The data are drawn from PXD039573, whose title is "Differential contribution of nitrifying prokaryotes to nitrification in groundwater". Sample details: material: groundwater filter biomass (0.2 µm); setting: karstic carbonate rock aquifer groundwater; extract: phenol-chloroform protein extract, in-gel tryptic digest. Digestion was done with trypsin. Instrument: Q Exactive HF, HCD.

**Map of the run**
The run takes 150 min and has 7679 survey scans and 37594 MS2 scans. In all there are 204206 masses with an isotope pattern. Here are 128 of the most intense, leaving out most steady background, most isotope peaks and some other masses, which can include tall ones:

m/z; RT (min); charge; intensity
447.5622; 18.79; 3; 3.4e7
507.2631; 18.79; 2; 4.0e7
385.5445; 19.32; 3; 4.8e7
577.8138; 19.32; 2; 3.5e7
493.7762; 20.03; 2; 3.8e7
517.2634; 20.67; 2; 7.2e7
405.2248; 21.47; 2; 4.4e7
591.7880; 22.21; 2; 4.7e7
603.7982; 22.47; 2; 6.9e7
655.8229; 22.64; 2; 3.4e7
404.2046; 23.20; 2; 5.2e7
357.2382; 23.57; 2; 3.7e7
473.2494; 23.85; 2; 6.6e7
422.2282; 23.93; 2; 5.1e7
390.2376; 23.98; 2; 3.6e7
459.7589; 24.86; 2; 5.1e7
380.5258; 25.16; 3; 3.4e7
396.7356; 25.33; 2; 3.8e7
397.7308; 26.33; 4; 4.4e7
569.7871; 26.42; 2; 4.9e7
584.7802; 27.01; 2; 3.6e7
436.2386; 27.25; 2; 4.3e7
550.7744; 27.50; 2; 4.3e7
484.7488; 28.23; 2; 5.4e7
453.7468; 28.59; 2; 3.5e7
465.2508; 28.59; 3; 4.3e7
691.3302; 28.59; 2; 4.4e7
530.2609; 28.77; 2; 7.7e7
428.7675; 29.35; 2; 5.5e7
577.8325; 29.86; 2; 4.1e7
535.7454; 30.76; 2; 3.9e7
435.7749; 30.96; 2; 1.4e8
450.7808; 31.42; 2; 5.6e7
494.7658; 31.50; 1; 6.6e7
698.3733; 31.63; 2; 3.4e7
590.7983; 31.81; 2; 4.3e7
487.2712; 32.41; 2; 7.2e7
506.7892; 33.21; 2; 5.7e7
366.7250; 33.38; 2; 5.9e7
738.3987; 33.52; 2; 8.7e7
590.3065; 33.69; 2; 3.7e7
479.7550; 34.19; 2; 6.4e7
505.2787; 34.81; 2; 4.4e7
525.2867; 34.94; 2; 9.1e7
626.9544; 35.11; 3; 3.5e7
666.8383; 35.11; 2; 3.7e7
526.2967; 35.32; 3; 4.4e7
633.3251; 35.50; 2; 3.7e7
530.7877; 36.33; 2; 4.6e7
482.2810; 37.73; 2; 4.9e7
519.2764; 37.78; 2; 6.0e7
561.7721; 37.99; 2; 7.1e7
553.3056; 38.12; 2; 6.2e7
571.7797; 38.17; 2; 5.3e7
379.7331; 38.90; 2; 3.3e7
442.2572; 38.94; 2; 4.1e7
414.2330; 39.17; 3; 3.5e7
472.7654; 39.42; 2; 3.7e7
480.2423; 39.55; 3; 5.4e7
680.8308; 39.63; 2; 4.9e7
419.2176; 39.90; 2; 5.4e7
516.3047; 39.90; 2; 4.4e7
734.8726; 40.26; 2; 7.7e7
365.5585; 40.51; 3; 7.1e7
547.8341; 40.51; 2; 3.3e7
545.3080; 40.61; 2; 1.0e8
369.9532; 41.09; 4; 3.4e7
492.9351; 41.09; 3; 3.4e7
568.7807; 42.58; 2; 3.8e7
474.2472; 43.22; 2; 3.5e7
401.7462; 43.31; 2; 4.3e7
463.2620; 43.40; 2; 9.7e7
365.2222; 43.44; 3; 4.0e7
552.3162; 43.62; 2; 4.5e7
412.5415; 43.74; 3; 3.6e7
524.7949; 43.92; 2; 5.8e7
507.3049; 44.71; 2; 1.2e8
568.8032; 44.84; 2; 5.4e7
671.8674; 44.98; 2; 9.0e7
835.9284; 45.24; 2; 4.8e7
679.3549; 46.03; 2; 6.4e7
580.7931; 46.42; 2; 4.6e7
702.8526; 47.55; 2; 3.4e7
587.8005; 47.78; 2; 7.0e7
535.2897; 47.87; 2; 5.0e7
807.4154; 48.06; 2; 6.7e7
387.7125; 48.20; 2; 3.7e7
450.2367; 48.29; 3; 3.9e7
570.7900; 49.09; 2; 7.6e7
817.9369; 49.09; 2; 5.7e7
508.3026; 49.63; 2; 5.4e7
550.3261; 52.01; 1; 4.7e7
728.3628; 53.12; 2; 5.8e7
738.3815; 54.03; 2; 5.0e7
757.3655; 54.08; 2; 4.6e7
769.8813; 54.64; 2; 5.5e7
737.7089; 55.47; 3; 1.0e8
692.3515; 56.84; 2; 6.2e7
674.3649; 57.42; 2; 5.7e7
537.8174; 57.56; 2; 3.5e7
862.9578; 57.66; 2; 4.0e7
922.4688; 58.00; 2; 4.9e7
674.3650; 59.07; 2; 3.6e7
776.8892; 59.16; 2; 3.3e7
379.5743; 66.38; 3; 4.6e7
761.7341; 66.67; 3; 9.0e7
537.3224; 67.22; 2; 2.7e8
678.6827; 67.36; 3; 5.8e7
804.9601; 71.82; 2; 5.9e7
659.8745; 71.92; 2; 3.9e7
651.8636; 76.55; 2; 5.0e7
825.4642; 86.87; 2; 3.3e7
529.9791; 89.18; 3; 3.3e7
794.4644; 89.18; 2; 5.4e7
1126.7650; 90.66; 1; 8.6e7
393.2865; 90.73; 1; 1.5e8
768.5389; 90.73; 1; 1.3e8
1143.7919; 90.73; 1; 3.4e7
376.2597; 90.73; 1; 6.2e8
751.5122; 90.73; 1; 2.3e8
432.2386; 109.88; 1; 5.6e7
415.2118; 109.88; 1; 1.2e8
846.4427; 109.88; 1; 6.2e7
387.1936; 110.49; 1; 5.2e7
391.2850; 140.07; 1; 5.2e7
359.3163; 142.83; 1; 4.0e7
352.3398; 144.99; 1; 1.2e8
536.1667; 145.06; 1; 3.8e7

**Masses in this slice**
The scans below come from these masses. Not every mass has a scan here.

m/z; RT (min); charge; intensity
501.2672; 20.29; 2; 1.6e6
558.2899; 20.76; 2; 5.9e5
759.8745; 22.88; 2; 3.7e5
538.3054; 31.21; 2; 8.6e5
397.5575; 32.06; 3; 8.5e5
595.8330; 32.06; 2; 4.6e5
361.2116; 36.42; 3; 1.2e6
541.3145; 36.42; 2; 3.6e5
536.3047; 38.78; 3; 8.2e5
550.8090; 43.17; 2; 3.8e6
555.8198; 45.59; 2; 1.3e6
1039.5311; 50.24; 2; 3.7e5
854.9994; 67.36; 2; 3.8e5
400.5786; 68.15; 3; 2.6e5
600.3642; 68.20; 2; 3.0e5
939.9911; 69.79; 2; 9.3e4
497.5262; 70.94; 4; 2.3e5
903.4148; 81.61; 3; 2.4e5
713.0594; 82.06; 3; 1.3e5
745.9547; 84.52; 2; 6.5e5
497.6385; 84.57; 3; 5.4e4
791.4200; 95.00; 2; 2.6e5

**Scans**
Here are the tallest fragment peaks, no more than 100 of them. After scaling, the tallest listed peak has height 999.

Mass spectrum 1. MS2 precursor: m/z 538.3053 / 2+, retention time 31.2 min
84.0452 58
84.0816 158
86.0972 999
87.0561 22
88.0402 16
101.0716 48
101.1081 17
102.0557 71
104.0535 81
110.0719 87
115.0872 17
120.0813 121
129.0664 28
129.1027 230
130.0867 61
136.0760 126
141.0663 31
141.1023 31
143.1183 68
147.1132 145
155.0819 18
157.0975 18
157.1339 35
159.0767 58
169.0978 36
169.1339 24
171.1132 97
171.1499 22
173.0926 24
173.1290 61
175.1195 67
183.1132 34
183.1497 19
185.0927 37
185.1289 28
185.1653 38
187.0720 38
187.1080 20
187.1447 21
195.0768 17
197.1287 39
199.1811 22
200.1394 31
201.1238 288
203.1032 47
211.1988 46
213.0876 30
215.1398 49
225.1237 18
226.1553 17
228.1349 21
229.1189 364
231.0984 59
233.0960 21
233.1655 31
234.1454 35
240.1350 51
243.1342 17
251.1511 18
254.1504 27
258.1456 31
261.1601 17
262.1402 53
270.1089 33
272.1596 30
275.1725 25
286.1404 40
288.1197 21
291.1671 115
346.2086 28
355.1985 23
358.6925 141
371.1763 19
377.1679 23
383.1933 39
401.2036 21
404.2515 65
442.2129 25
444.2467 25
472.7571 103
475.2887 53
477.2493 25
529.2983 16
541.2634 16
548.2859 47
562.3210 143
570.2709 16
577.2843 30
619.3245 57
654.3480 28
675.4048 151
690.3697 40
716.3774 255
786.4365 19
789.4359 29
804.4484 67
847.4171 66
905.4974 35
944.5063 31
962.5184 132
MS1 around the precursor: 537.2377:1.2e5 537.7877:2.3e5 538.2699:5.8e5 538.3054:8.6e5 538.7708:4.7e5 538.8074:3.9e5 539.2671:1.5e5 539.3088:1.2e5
Proposed sequence: IGTELSAIGSK
Reliability: confident, 99%
Fragment ions:
ion	m/z
imm E-H2O	84.0452
imm K-NH3	84.0816
imm L/I	86.0972
imm K	101.1081
imm E	102.0557
y1-H2O	129.1027
y1-NH3	130.0867
a2	143.1183
y1	147.1132
b2	171.1132
y2	234.1454
int(IGS-H2O)	240.1350
b3-H2O	254.1504
int(IGS)	258.1456
int(GTE-H2O)	270.1089
b3	272.1596
int(GTE)	288.1197
y3	291.1671
b4-H2O	383.1933
b4	401.2036
y4	404.2515
y9-H2O(2+)	444.2467
y10-H2O(2+)	472.7571
y5	475.2887
p-H2O(2+)	529.2983
y6	562.3210
b7-H2O	654.3480
y7	675.4048
y8-H2O	786.4365
y8	804.4484
y9	905.4974
y10-H2O	944.5063
y10	962.5184

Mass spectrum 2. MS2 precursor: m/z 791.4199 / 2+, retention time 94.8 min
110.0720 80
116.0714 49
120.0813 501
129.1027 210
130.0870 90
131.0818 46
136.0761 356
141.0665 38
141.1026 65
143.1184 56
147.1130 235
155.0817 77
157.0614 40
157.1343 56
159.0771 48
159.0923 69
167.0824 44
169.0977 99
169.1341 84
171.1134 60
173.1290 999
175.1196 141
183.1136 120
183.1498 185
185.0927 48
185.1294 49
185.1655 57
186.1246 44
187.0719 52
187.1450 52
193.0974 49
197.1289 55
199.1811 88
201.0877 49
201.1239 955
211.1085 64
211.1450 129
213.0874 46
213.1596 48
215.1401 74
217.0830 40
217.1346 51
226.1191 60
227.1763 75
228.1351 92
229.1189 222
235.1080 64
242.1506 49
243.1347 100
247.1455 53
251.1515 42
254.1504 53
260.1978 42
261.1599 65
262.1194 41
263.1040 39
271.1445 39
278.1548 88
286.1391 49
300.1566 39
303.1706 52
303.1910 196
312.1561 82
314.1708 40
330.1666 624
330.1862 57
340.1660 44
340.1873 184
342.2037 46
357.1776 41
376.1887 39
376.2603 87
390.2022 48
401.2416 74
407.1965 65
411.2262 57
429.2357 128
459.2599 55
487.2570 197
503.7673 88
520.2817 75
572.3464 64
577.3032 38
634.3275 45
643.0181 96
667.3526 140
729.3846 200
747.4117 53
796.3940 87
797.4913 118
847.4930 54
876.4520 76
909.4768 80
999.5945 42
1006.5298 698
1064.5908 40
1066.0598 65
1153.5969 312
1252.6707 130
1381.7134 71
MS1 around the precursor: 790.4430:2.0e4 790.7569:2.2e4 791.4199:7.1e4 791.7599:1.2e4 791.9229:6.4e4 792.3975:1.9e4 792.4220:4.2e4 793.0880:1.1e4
Proposed sequence: SLEVFPLEFLEMK
Reliability: confident, 99%
Fragment ions:
ion	m/z
imm F	120.0813
y1-H2O	129.1027
y1-NH3	130.0870
y1	147.1130
a2	173.1290
b2-H2O	183.1136
int(PL-CO)	183.1498
b2	201.1239
int(EV-H2O)	211.1085
int(PL)	211.1450
int(LE-CO)	215.1401
int(EV)	229.1189
int(LE)	243.1347
int(VF)	247.1455
int(FL)	261.1599
y2	278.1548
b3-H2O	312.1561
b3	330.1666
int(PLE)	340.1873
int(LEV)	342.2037
int(EVF)	376.1887
int(LEF)	390.2022
a4	401.2416
y3	407.1965
b4-H2O	411.2262
b4	429.2357
int(FPLE)	487.2570
y8(2+)	503.7673
y4	520.2817
y9(2+)	577.3032
y5	667.3526
int(PLEFLE)	729.3846
y6	796.3940
y7	909.4768
y8	1006.5298
y9	1153.5969
y10	1252.6707
y11	1381.7134

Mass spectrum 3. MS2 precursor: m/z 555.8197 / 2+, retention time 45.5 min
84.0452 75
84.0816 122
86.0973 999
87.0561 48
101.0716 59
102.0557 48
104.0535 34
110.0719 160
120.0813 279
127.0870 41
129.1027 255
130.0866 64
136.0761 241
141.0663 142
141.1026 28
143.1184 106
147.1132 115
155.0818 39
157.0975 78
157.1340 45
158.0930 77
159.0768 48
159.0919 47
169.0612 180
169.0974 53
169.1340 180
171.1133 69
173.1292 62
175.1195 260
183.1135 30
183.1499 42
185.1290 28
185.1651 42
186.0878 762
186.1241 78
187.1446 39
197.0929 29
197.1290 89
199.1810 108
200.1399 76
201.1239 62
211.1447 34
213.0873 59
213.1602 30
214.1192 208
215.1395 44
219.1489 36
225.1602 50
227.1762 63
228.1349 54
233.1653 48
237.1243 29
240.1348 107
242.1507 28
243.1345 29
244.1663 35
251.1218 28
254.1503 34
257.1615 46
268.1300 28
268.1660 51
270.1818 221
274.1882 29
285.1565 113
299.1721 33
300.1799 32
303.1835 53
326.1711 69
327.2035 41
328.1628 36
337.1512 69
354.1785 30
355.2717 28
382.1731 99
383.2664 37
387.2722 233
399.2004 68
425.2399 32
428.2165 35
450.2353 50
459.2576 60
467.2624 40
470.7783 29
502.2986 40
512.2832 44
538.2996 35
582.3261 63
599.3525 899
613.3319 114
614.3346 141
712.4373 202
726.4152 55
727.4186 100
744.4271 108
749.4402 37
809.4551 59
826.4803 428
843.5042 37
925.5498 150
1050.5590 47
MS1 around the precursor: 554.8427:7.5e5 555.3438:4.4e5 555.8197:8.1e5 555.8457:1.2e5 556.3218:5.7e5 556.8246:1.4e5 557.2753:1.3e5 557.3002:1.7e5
Proposed sequence: ANVNIPDIVR
Reliability: confident, 99%
Fragment ions:
ion	m/z
imm L/I	86.0973
imm N	87.0561
a2	158.0930
b2-NH3	169.0612
y1	175.1195
int(IP-CO)	183.1499
int(IV-CO)	185.1651
b2	186.0878
int(NV-CO)	186.1241
int(NI-CO)	200.1399
int(IP)	211.1447
int(PD)	213.0873
int(IV)	213.1602
int(NV)	214.1192
int(NI)	228.1349
a3	257.1615
b3-NH3	268.1300
y2	274.1882
b3	285.1565
y5(2+)	300.1799
int(IPD)	326.1711
int(VNI)	327.2035
int(NVN)	328.1628
b4-NH3	382.1731
y3	387.2722
b4	399.2004
int(PDIV)	425.2399
y4	502.2986
b5	512.2832
y5-NH3	582.3261
y5	599.3525
y6	712.4373
y7-NH3	809.4551
y7	826.4803
y8	925.5498

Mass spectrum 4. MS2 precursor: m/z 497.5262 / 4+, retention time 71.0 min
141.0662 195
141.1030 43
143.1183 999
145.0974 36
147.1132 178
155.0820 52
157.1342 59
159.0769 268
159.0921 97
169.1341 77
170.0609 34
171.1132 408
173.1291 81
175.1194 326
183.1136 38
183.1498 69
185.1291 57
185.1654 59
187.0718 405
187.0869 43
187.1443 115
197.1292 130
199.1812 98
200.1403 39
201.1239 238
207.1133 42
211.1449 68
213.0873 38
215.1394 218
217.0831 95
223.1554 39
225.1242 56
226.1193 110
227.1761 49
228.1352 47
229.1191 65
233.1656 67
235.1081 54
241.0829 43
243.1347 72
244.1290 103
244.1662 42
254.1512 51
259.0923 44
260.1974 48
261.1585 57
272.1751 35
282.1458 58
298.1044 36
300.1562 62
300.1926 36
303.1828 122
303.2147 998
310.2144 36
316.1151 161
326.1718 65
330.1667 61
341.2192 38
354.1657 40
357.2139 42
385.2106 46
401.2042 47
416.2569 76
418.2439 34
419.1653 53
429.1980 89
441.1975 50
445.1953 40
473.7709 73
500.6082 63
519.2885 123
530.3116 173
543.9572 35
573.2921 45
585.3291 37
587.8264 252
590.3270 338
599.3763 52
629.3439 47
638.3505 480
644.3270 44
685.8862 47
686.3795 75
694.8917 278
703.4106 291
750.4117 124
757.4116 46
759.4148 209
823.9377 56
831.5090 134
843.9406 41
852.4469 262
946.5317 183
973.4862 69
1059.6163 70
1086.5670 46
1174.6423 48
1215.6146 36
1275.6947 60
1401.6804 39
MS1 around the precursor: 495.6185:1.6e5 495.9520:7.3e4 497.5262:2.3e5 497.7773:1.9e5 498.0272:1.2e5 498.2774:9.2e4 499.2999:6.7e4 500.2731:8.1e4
Proposed sequence: GLLGEELTDIDKLATDKR
Reliability: confident, 99%
Fragment ions:
ion	m/z
a2	143.1183
int(LA-CO)	157.1342
int(GE-CO)	159.0769
b2	171.1132
y1	175.1194
int(LA)	185.1291
int(GE)	187.0718
int(LT-CO)	187.1443
int(LT-H2O)	197.1292
int(LL-CO)	199.1812
int(DI-CO)	201.1239
int(LT)	215.1394
int(TD)	217.0831
int(EL-H2O)	225.1242
int(LL)	227.1761
int(DI)	229.1191
int(EE-H2O)	241.0829
int(EL)	243.1347
int(DK)	244.1290
int(EE)	259.0923
int(LGE-H2O)	282.1458
int(GEE-H2O)	298.1044
int(LGE)	300.1562
y2	303.2147
int(GEE)	316.1151
int(LTD)	330.1667
b4	341.2192
int(IDK)	357.2139
int(LATD)	401.2042
y7(2+)	416.2569
y3	418.2439
int(LGEE)	429.1980
int(TDID)	445.1953
y8(2+)	473.7709
y4	519.2885
y9(2+)	530.3116
y10(2+)	587.8264
y5	590.3270
y11-H2O(2+)	629.3439
y11(2+)	638.3505
y12-H2O(2+)	685.8862
y6-NH3	686.3795
y12(2+)	694.8917
y6	703.4106
y13-H2O(2+)	750.4117
y13(2+)	759.4148
y14(2+)	823.9377
y7	831.5090
y15-NH3(2+)	843.9406
y15(2+)	852.4469
y8	946.5317
y9	1059.6163
y10	1174.6423
y11	1275.6947

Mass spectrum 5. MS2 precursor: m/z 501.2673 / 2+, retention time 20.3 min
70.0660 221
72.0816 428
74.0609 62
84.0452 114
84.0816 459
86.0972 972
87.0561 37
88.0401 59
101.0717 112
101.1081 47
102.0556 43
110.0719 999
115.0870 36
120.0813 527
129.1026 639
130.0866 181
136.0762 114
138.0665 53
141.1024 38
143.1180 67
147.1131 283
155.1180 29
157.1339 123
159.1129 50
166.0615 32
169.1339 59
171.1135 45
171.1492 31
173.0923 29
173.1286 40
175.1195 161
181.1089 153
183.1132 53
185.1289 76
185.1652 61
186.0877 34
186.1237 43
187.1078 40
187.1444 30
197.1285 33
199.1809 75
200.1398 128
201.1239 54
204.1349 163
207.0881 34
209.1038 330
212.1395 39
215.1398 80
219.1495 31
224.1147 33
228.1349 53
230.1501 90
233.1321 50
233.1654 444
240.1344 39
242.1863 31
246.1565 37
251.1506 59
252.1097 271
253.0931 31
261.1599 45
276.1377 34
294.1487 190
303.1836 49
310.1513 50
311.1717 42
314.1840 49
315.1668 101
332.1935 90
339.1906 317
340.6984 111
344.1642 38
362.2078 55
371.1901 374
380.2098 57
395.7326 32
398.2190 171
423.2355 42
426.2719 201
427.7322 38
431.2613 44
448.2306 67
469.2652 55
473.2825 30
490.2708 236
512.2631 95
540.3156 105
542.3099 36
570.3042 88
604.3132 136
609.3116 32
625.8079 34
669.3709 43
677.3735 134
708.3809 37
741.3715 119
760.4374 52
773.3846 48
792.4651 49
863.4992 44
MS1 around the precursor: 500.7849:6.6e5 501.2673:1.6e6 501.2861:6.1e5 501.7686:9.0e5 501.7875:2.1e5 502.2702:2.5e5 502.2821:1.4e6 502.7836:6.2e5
Proposed sequence: FIHNPVM(+15.99)K
Reliability: confident, 99%
Fragment ions:
ion	m/z
imm P	70.0660
imm V	72.0816
imm K-NH3	84.0816
imm L/I	86.0972
imm N	87.0561
imm K	101.1081
imm H	110.0719
imm F	120.0813
y1-H2O	129.1026
y1-NH3	130.0866
y1	147.1131
int(PV-CO)	169.1339
int(PV)	197.1285
int(HN-CO)	224.1147
y2-CH4SO	230.1501
a2	233.1654
int(IH)	251.1506
int(HN)	252.1097
b2	261.1599
y2-H2O	276.1377
y2	294.1487
int(NPV)	311.1717
y6-CH4SO(2+)	339.1906
int(PVM(+15.99))	344.1642
y6(2+)	371.1901
b3-H2O	380.2098
y7-CH4SO(2+)	395.7326
b3	398.2190
y4-CH4SO	426.2719
y7(2+)	427.7322
int(HNPV)	448.2306
p-CH4SO(2+)	469.2652
y4	490.2708
b4	512.2631
y5-CH4SO	540.3156
y5	604.3132
b5	609.3116
y6-CH4SO	677.3735
b6	708.3809
y6	741.3715

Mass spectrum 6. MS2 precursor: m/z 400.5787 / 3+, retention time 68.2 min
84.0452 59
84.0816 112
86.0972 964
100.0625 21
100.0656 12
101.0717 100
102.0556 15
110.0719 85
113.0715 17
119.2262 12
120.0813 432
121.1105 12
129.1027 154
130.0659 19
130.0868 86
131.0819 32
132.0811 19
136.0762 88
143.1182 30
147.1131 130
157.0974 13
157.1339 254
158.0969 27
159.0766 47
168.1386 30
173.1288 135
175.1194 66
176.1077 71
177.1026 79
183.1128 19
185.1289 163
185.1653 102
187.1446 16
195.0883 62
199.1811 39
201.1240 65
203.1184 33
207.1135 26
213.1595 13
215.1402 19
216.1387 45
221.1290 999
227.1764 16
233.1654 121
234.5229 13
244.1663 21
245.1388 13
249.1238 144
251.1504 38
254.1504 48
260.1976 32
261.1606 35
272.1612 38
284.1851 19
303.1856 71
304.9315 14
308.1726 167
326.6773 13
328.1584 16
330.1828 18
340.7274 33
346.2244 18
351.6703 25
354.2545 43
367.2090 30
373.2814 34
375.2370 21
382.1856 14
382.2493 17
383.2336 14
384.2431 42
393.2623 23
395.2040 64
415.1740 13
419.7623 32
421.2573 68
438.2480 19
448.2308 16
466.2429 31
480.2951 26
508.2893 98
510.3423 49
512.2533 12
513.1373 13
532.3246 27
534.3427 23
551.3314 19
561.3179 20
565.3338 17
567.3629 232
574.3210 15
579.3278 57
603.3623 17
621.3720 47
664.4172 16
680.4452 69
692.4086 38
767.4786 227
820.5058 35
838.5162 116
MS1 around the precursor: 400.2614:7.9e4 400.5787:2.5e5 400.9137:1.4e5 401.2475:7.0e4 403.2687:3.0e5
Proposed sequence: TFLASIGHLLK
Reliability: confident, 99%
Fragment ions:
ion	m/z
imm K-NH3	84.0816
imm L/I	86.0972
imm H	110.0719
imm F	120.0813
y1-H2O	129.1027
y1-NH3	130.0868
int(AS-CO)	131.0819
y1	147.1131
int(LA-CO)	157.1339
int(AS)	159.0766
int(SI-CO)	173.1288
int(SI-H2O)	183.1128
int(LA)	185.1289
y3(2+)	187.1446
int(GH)	195.0883
int(LL-CO)	199.1811
int(SI)	201.1240
a2	221.1290
int(LL)	227.1764
int(FL-CO)	233.1654
b2	249.1238
int(HL)	251.1504
int(LAS-H2O)	254.1504
y2	260.1976
int(FL)	261.1606
int(LAS)	272.1612
y5(2+)	284.1851
int(IGH)	308.1726
y6(2+)	340.7274
y3	373.2814
y7-H2O(2+)	375.2370
y7(2+)	384.2431
int(SIGH)	395.2040
y8(2+)	419.7623
int(IGHL)	421.2573
y4	510.3423
y5	567.3629
y6	680.4452
y7	767.4786
y8-H2O	820.5058
y8	838.5162

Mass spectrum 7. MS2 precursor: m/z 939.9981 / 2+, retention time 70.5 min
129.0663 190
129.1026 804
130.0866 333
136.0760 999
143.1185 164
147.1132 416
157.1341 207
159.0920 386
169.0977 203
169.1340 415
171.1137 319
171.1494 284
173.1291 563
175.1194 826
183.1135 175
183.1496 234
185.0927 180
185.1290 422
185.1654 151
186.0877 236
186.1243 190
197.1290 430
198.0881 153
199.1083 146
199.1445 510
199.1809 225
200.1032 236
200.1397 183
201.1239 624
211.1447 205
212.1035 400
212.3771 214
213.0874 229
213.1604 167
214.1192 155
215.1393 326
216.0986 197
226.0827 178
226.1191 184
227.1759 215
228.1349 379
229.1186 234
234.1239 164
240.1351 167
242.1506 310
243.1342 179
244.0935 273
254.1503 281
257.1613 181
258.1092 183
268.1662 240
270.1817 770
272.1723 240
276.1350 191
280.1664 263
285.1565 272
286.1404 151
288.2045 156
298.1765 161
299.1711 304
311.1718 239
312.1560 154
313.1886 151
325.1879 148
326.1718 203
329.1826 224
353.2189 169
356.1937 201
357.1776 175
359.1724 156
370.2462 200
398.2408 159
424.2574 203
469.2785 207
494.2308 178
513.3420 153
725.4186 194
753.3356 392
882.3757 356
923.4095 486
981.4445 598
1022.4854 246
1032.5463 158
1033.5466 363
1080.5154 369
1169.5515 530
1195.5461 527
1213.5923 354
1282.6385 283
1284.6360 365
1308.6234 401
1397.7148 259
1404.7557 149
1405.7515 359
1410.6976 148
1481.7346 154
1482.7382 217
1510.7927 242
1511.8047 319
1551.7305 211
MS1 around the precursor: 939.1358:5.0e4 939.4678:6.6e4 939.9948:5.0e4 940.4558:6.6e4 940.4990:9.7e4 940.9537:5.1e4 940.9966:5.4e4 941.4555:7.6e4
Proposed sequence: LAGGVAQIFVGAATESEMK
Reliability: fairly confident, 90%
Fragment ions:
ion	m/z
y1-H2O	129.1026
y1-NH3	130.0866
y1	147.1132
a2	157.1341
b2	185.1290
b3	242.1506
b4	299.1711
a5	370.2462
b5	398.2408
b6	469.2785
y4	494.2308
y9	923.4095
y10	1022.4854
y11	1169.5515
y12	1282.6385
y13	1410.6976
y14	1481.7346
y14 iso1	1482.7382

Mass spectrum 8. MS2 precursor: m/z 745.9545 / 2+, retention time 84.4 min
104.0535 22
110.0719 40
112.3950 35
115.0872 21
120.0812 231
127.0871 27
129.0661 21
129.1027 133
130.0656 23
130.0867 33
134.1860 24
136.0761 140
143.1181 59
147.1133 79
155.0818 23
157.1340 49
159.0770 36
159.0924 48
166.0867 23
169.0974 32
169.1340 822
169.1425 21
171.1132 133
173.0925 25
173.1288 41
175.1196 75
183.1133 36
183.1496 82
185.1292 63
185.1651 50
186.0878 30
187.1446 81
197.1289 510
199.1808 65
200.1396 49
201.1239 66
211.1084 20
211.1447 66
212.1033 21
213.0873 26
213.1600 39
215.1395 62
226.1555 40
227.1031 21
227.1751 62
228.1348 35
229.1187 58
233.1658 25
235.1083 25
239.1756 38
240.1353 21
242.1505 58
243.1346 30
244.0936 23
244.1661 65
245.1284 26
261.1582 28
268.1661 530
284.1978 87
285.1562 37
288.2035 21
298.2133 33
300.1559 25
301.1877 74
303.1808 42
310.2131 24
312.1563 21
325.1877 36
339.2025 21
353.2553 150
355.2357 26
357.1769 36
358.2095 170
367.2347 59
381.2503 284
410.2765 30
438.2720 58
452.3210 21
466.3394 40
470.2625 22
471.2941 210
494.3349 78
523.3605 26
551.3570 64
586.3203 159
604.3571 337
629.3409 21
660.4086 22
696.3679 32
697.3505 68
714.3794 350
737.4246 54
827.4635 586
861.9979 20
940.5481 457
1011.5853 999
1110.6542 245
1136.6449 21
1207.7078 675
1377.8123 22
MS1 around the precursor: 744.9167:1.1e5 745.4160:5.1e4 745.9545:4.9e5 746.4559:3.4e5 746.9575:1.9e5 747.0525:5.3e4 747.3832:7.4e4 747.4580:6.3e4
Proposed sequence: IGIPVALLQDLGGPK
Reliability: confident, 99%
Fragment ions:
ion	m/z
int(GP-CO)	127.0871
y1-H2O	129.1027
y1-NH3	130.0867
a2	143.1181
y1	147.1133
int(GP)	155.0818
int(AL-CO)	157.1340
int(PV-CO)	169.1340
b2	171.1132
int(IP-CO)	183.1496
int(AL)	185.1292
int(PV)	197.1289
int(LL-CO)	199.1808
int(DL-CO)	201.1239
int(IP)	211.1447
int(GGP)	212.1033
y2-H2O	226.1555
int(LL)	227.1751
int(LGG)	228.1348
int(DL)	229.1187
int(LQ)	242.1505
int(QD)	244.0936
y2	244.1661
int(GIP)	268.1661
b3	284.1978
int(ALL)	298.2133
y3	301.1877
int(IPV)	310.2131
int(LGGP)	325.1877
a4	353.2553
int(LLQ)	355.2357
int(LQD)	357.1769
y4	358.2095
int(GIPV)	367.2347
b4	381.2503
int(LLQD)	470.2625
y5	471.2941
int(PVALL)	494.3349
a6	523.3605
b6	551.3570
y6	586.3203
y12(2+)	604.3571
y7-H2O	696.3679
y7-NH3	697.3505
y7	714.3794
y8	827.4635
y9	940.5481
y10	1011.5853
y11	1110.6542
y12	1207.7078
y14	1377.8123

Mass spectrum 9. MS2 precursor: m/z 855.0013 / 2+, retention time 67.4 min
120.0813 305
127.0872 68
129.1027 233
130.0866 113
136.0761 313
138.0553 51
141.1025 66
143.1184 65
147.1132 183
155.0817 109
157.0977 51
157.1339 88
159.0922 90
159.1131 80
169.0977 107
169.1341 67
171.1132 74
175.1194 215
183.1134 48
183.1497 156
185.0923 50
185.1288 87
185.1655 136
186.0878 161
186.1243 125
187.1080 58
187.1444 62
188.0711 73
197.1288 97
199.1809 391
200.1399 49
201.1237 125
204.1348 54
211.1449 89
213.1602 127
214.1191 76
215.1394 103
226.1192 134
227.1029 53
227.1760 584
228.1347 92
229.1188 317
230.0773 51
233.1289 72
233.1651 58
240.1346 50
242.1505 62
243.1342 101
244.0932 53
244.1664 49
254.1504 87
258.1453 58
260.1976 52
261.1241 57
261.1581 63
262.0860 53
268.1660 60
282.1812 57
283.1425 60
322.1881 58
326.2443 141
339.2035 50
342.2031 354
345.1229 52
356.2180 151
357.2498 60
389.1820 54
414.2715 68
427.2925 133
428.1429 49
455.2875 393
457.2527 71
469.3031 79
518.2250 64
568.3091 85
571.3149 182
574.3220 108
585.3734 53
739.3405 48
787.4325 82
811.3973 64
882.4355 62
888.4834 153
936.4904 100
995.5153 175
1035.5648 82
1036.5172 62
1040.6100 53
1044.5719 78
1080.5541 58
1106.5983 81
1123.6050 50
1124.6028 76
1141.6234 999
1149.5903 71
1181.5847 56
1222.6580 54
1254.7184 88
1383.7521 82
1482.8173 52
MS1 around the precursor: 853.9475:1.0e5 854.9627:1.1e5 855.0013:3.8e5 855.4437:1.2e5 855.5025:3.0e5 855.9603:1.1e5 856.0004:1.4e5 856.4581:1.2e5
Proposed sequence: LIVELPGVTNVNEAIK
Reliability: confident, 99%
Fragment ions:
ion	m/z
y1-H2O	129.1027
y1-NH3	130.0866
y1	147.1132
a2	199.1809
b2	227.1760
int(GVT-H2O)	240.1346
int(PGV)	254.1504
int(GVT)	258.1453
y2	260.1976
int(LPG)	268.1660
b3	326.2443
int(IVE)	342.2031
a4	427.2925
b4	455.2875
int(PGVTNV)	568.3091
y11(2+)	571.3149
y5	574.3220
y7	787.4325
y8	888.4834
y10	1044.5719
y11-H2O	1123.6050
y11-NH3	1124.6028
y11	1141.6234
y12	1254.7184
y13	1383.7521
y14	1482.8173

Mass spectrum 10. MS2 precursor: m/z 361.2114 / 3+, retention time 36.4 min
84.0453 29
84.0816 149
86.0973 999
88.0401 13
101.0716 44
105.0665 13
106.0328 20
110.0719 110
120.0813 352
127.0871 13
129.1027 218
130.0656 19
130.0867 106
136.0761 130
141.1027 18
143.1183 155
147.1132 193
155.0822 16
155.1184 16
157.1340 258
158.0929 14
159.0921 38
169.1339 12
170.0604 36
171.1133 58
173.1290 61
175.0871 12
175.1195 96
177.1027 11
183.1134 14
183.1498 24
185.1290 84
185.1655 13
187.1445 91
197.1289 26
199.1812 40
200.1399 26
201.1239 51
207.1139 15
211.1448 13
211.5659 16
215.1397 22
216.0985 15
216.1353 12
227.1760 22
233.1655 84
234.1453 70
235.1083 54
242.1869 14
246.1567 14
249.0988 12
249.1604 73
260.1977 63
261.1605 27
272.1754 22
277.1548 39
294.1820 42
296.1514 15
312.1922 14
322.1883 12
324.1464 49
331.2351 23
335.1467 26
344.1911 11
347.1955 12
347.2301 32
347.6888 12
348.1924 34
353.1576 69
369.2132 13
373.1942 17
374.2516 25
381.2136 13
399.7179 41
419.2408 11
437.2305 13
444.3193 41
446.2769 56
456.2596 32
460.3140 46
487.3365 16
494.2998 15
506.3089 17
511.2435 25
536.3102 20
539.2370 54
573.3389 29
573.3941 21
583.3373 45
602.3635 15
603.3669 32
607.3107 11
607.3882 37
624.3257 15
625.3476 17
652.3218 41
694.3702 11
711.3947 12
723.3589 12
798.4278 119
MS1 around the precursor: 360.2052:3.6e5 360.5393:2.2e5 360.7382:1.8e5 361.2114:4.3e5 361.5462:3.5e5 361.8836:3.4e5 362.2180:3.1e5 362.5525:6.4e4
Proposed sequence: VALSQHWLK
Reliability: confident, 99%
Fragment ions:
ion	m/z
imm Q-NH3	84.0453
imm K-NH3	84.0816
imm L/I	86.0973
imm Q	101.0716
imm H	110.0719
y1-H2O	129.1027
y1-NH3	130.0867
a2	143.1183
y1	147.1132
imm W	159.0921
b2	171.1133
y2-H2O	242.1869
y2	260.1977
int(SQH-H2O)	335.1467
y5-NH3(2+)	347.6888
int(SQH)	353.1576
y6(2+)	399.7179
int(HWL)	437.2305
y3	446.2769
y7(2+)	456.2596
int(SQHW)	539.2370
y4	583.3373
y5-NH3	694.3702
y5	711.3947
y6	798.4278

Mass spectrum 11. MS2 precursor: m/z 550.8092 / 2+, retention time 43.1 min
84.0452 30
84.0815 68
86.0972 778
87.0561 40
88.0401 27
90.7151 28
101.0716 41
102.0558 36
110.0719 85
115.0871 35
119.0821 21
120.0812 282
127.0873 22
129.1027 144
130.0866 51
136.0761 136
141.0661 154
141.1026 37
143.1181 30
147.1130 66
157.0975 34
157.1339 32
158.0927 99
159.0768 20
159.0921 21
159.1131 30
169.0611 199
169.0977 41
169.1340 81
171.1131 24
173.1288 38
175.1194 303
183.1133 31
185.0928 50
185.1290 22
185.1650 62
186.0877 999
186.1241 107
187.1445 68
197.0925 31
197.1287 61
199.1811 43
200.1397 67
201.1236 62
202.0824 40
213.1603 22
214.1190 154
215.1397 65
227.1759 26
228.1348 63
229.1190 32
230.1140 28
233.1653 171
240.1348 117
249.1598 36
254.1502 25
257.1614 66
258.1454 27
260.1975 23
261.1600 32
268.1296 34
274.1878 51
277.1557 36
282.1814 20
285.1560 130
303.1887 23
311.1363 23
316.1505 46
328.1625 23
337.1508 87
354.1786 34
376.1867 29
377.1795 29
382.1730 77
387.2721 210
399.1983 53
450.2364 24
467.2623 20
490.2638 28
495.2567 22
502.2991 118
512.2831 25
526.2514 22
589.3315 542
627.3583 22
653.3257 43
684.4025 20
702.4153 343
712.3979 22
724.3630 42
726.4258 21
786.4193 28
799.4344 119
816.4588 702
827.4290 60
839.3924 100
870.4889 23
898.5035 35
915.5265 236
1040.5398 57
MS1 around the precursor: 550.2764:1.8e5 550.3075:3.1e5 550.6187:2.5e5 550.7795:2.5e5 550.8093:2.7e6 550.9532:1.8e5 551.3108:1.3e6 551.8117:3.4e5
Proposed sequence: ANVNISDIVR
Reliability: leaning, 75%
Fragment ions:
ion	m/z
imm L/I	86.0972
imm N	87.0561
imm D	88.0401
a2	158.0927
b2-NH3	169.0611
int(IS-CO)	173.1288
y1	175.1194
int(IS-H2O)	183.1133
int(IV-CO)	185.1650
b2	186.0877
int(NV-CO)	186.1241
int(NI-CO)	200.1397
int(IS)	201.1236
int(IV)	213.1603
int(NV)	214.1190
int(NI)	228.1348
int(DI)	229.1190
a3	257.1614
b3-NH3	268.1296
y2	274.1878
b3	285.1560
int(ISD)	316.1505
int(NVN)	328.1625
b4-NH3	382.1730
y3	387.2721
b4	399.1983
b5-NH3	495.2567
y4	502.2991
b5	512.2831
y5	589.3315
y6-H2O	684.4025
y6	702.4153
y7-NH3	799.4344
y7	816.4588
b8	827.4290
y8-NH3	898.5035
y8	915.5265

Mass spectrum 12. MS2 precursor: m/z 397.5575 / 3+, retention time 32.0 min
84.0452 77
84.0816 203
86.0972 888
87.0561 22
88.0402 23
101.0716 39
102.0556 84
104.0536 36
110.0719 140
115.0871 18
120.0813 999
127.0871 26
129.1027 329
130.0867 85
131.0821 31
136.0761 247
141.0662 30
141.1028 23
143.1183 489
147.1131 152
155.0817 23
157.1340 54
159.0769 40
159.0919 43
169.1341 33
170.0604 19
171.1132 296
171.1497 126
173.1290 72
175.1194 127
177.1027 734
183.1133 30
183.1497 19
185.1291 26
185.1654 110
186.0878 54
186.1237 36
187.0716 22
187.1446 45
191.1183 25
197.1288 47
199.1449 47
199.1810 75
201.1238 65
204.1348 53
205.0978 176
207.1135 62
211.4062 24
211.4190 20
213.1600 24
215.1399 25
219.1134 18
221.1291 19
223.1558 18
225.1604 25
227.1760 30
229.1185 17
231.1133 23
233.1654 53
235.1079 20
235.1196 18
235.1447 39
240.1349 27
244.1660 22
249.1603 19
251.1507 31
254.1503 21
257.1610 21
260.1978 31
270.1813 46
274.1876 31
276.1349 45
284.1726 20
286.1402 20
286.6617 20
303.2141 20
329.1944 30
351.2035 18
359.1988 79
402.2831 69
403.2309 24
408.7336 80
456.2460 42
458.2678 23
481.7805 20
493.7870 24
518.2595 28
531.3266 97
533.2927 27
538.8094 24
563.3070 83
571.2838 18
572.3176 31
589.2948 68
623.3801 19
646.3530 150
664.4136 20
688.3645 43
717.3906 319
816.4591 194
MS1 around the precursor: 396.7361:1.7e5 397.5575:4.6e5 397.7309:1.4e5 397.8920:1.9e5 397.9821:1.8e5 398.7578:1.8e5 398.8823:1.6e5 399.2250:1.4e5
Proposed sequence: GFAVVADEVKR
Reliability: confident, 99%
Fragment ions:
ion	m/z
imm E-H2O	84.0452
imm K-NH3	84.0816
imm D	88.0402
imm E	102.0556
imm F	120.0813
y1	175.1194
a2	177.1027
b2	205.0978
y4-H2O(2+)	257.1610
int(AVV)	270.1813
b3	276.1349
int(VAD)	286.1402
y2	303.2141
y6(2+)	359.1988
y3	402.2831
y7(2+)	408.7336
y8(2+)	458.2678
y9(2+)	493.7870
y4	531.3266
y5	646.3530
y6	717.3906
y7	816.4591

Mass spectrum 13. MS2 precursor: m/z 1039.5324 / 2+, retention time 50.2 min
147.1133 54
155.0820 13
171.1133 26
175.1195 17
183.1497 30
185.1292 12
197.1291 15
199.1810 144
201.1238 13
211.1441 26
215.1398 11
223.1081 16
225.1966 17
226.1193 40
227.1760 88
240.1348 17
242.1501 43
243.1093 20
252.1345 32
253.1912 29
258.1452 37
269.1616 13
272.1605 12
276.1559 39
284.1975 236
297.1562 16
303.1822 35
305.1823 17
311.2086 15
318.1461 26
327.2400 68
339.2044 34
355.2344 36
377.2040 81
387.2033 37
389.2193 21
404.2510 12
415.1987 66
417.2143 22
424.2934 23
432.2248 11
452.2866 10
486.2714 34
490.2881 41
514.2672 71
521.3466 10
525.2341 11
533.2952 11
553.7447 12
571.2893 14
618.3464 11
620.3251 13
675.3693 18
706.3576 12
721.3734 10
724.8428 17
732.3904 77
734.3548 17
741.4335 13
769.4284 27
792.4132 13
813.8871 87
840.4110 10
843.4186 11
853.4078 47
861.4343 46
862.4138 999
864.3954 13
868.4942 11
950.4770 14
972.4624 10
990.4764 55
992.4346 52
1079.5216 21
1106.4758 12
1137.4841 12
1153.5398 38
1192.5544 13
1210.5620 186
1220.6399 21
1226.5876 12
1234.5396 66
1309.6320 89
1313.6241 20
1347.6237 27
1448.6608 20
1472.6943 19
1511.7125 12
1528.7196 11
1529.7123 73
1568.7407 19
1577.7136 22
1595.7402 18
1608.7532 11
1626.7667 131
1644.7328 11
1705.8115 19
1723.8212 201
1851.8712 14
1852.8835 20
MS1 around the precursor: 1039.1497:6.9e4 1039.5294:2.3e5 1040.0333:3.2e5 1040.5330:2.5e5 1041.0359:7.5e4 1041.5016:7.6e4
Proposed sequence: LIGAPPGYVGYEEGGQLTEK
Reliability: confident, 99%
Fragment ions:
ion	m/z
y1	147.1133
int(PG)	155.0820
int(IG)	171.1133
int(LT-H2O)	197.1291
a2	199.1810
int(LT)	215.1398
int(GAP)	226.1193
b2	227.1760
int(QL)	242.1501
int(GGQ)	243.1093
int(PPG)	252.1345
y2-H2O	258.1452
y2	276.1559
b3	284.1975
int(PGY)	318.1461
a4	327.2400
int(IGAP)	339.2044
b4	355.2344
y3	377.2040
int(PPGY)	415.1987
int(PGYV)	417.2143
a5	424.2934
b5	452.2866
y4	490.2881
int(PPGYV)	514.2672
int(PPGYVG)	571.2893
y5	618.3464
y6	675.3693
y7	732.3904
a8	741.4335
b8	769.4284
y15(2+)	813.8871
y8-H2O	843.4186
y16-H2O(2+)	853.4078
y8	861.4343
y16(2+)	862.4138
b9	868.4942
y9-H2O	972.4624
y9	990.4764
y10	1153.5398
y11-H2O	1192.5544
y11	1210.5620
y12	1309.6320
y13	1472.6943
y14-H2O	1511.7125
y14	1529.7123
y15-H2O	1608.7532
y15	1626.7667
y16-H2O	1705.8115
y16	1723.8212
y18	1851.8712
y18 iso1	1852.8835

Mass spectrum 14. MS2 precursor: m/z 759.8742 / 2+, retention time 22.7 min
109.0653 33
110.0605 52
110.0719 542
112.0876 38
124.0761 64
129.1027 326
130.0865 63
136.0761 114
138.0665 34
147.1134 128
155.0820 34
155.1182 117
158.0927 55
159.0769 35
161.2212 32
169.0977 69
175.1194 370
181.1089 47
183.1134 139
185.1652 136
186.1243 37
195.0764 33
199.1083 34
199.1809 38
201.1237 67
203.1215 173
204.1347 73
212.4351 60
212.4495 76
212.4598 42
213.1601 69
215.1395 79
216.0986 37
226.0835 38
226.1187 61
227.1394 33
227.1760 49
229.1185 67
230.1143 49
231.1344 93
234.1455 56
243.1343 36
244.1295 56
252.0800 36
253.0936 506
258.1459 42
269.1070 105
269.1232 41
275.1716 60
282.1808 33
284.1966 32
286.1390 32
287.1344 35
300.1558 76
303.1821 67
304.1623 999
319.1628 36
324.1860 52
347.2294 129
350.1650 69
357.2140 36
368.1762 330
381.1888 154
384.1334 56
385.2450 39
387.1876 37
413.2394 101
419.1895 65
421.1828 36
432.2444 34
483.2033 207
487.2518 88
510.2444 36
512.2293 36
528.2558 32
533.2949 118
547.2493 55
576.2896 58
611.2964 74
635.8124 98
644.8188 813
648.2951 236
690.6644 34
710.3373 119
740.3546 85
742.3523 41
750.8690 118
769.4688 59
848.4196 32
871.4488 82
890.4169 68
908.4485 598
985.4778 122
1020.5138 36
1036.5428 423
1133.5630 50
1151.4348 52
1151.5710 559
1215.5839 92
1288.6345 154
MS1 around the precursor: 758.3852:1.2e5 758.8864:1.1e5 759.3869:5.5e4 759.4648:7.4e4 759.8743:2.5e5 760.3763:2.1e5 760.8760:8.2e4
Proposed sequence: VMHDKFLTQDER
Reliability: confident, 99%
Fragment ions:
ion	m/z
imm H	110.0719
imm R-NH3	112.0876
y1-NH3	158.0927
y1	175.1194
a2	203.1215
int(LT)	215.1395
int(TQ)	230.1143
int(DK)	244.1295
int(HD)	253.0936
int(MH)	269.1070
y2-NH3	287.1344
y2	304.1623
b3-H2O	350.1650
b3	368.1762
int(HDK)	381.1888
int(MHD)	384.1334
y3	419.1895
b4	483.2033
int(MHDK)	512.2293
int(HDKF)	528.2558
y4	547.2493
y9(2+)	576.2896
b5	611.2964
y10-H2O(2+)	635.8124
y10(2+)	644.8188
y5	648.2951
y11(2+)	710.3373
b6-H2O	740.3546
p-H2O(2+)	750.8690
b7	871.4488
y7	908.4485
y8	1036.5428
y9-H2O	1133.5630
y9	1151.5710
b10	1215.5839
y10	1288.6345

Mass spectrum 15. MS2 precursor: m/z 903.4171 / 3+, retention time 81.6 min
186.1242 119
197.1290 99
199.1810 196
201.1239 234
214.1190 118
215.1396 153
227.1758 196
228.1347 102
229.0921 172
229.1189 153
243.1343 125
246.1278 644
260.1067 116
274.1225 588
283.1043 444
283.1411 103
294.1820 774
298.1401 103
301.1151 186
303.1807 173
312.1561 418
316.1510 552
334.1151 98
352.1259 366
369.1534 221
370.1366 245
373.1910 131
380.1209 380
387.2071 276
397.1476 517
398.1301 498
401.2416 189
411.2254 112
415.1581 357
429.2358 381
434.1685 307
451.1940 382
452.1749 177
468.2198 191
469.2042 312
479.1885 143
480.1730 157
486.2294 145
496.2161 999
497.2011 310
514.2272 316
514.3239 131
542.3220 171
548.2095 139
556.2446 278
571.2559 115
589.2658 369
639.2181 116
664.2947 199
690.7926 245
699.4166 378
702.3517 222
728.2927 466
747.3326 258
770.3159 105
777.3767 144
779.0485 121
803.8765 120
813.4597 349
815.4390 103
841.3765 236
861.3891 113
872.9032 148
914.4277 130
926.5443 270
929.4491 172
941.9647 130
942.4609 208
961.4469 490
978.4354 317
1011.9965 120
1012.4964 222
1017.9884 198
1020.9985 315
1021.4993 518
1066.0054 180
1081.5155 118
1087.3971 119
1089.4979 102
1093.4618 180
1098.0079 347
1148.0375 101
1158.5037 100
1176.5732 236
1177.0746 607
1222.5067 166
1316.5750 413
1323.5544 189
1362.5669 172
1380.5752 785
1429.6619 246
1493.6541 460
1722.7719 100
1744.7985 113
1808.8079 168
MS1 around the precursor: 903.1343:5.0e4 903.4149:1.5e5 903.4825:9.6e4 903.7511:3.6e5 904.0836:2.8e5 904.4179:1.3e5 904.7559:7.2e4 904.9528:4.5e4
Proposed sequence: unknown

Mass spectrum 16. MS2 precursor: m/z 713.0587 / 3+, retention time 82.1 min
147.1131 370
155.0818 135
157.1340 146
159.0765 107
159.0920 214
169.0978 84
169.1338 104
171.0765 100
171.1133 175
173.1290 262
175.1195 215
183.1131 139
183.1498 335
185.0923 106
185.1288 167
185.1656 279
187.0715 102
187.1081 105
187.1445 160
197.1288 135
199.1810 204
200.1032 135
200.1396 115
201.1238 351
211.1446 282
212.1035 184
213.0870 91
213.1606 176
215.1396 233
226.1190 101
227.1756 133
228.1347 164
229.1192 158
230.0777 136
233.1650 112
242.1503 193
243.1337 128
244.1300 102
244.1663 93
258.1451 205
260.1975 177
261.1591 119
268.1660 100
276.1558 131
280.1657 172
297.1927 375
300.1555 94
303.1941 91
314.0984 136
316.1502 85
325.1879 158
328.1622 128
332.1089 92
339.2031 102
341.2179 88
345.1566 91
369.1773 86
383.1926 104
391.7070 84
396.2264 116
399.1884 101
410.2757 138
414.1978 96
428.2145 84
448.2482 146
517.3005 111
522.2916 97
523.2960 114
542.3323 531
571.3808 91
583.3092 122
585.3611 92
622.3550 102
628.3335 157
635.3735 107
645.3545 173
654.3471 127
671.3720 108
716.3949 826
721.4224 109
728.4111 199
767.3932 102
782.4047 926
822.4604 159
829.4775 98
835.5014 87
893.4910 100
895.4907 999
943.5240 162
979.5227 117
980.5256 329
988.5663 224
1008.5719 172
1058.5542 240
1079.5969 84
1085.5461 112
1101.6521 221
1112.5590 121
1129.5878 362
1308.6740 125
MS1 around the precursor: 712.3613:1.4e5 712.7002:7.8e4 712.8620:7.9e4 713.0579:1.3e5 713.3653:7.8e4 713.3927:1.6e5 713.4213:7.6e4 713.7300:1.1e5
Proposed sequence: KPEIDAQLIADNIAQQLEK
Reliability: confident, 99%
Fragment ions:
ion	m/z
y1	147.1131
b3-H2O(2+)	169.0978
y2-H2O	258.1451
y2	276.1558
int(IDA)	300.1555
int(AQQ)	328.1622
b7-NH3(2+)	383.1926
b7(2+)	391.7070
int(IADN)	414.1978
int(IDAQ)	428.2145
b8(2+)	448.2482
y4	517.3005
b5	583.3092
y5-NH3	628.3335
y5	645.3545
b6	654.3471
y6	716.3949
b7	782.4047
y7	829.4775
b8	895.4907
y8	943.5240
b9	1008.5719
y9	1058.5542
y10-NH3	1112.5590
y10	1129.5878
b12	1308.6740

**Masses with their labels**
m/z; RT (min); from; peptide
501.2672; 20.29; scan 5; FIHNPVM(+15.99)K
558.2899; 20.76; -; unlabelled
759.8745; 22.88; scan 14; VMHDKFLTQDER
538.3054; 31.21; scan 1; IGTELSAIGSK
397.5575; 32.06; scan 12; GFAVVADEVKR
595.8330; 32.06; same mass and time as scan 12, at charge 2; GFAVVADEVKR
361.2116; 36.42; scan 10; VALSQHWLK
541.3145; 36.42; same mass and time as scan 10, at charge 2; VALSQHWLK
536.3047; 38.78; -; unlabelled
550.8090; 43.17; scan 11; ANVNISDIVR (uncertain)
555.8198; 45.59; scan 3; ANVNIPDIVR
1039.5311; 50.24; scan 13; LIGAPPGYVGYEEGGQLTEK
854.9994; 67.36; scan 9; LIVELPGVTNVNEAIK
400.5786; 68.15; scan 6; TFLASIGHLLK
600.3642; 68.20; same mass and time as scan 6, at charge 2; TFLASIGHLLK
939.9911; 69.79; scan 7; LAGGVAQIFVGAATESEMK
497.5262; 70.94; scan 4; GLLGEELTDIDKLATDKR
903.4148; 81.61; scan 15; unlabelled
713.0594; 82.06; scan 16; KPEIDAQLIADNIAQQLEK
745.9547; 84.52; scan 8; IGIPVALLQDLGGPK
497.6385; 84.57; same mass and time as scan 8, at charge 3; IGIPVALLQDLGGPK
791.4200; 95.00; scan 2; SLEVFPLEFLEMK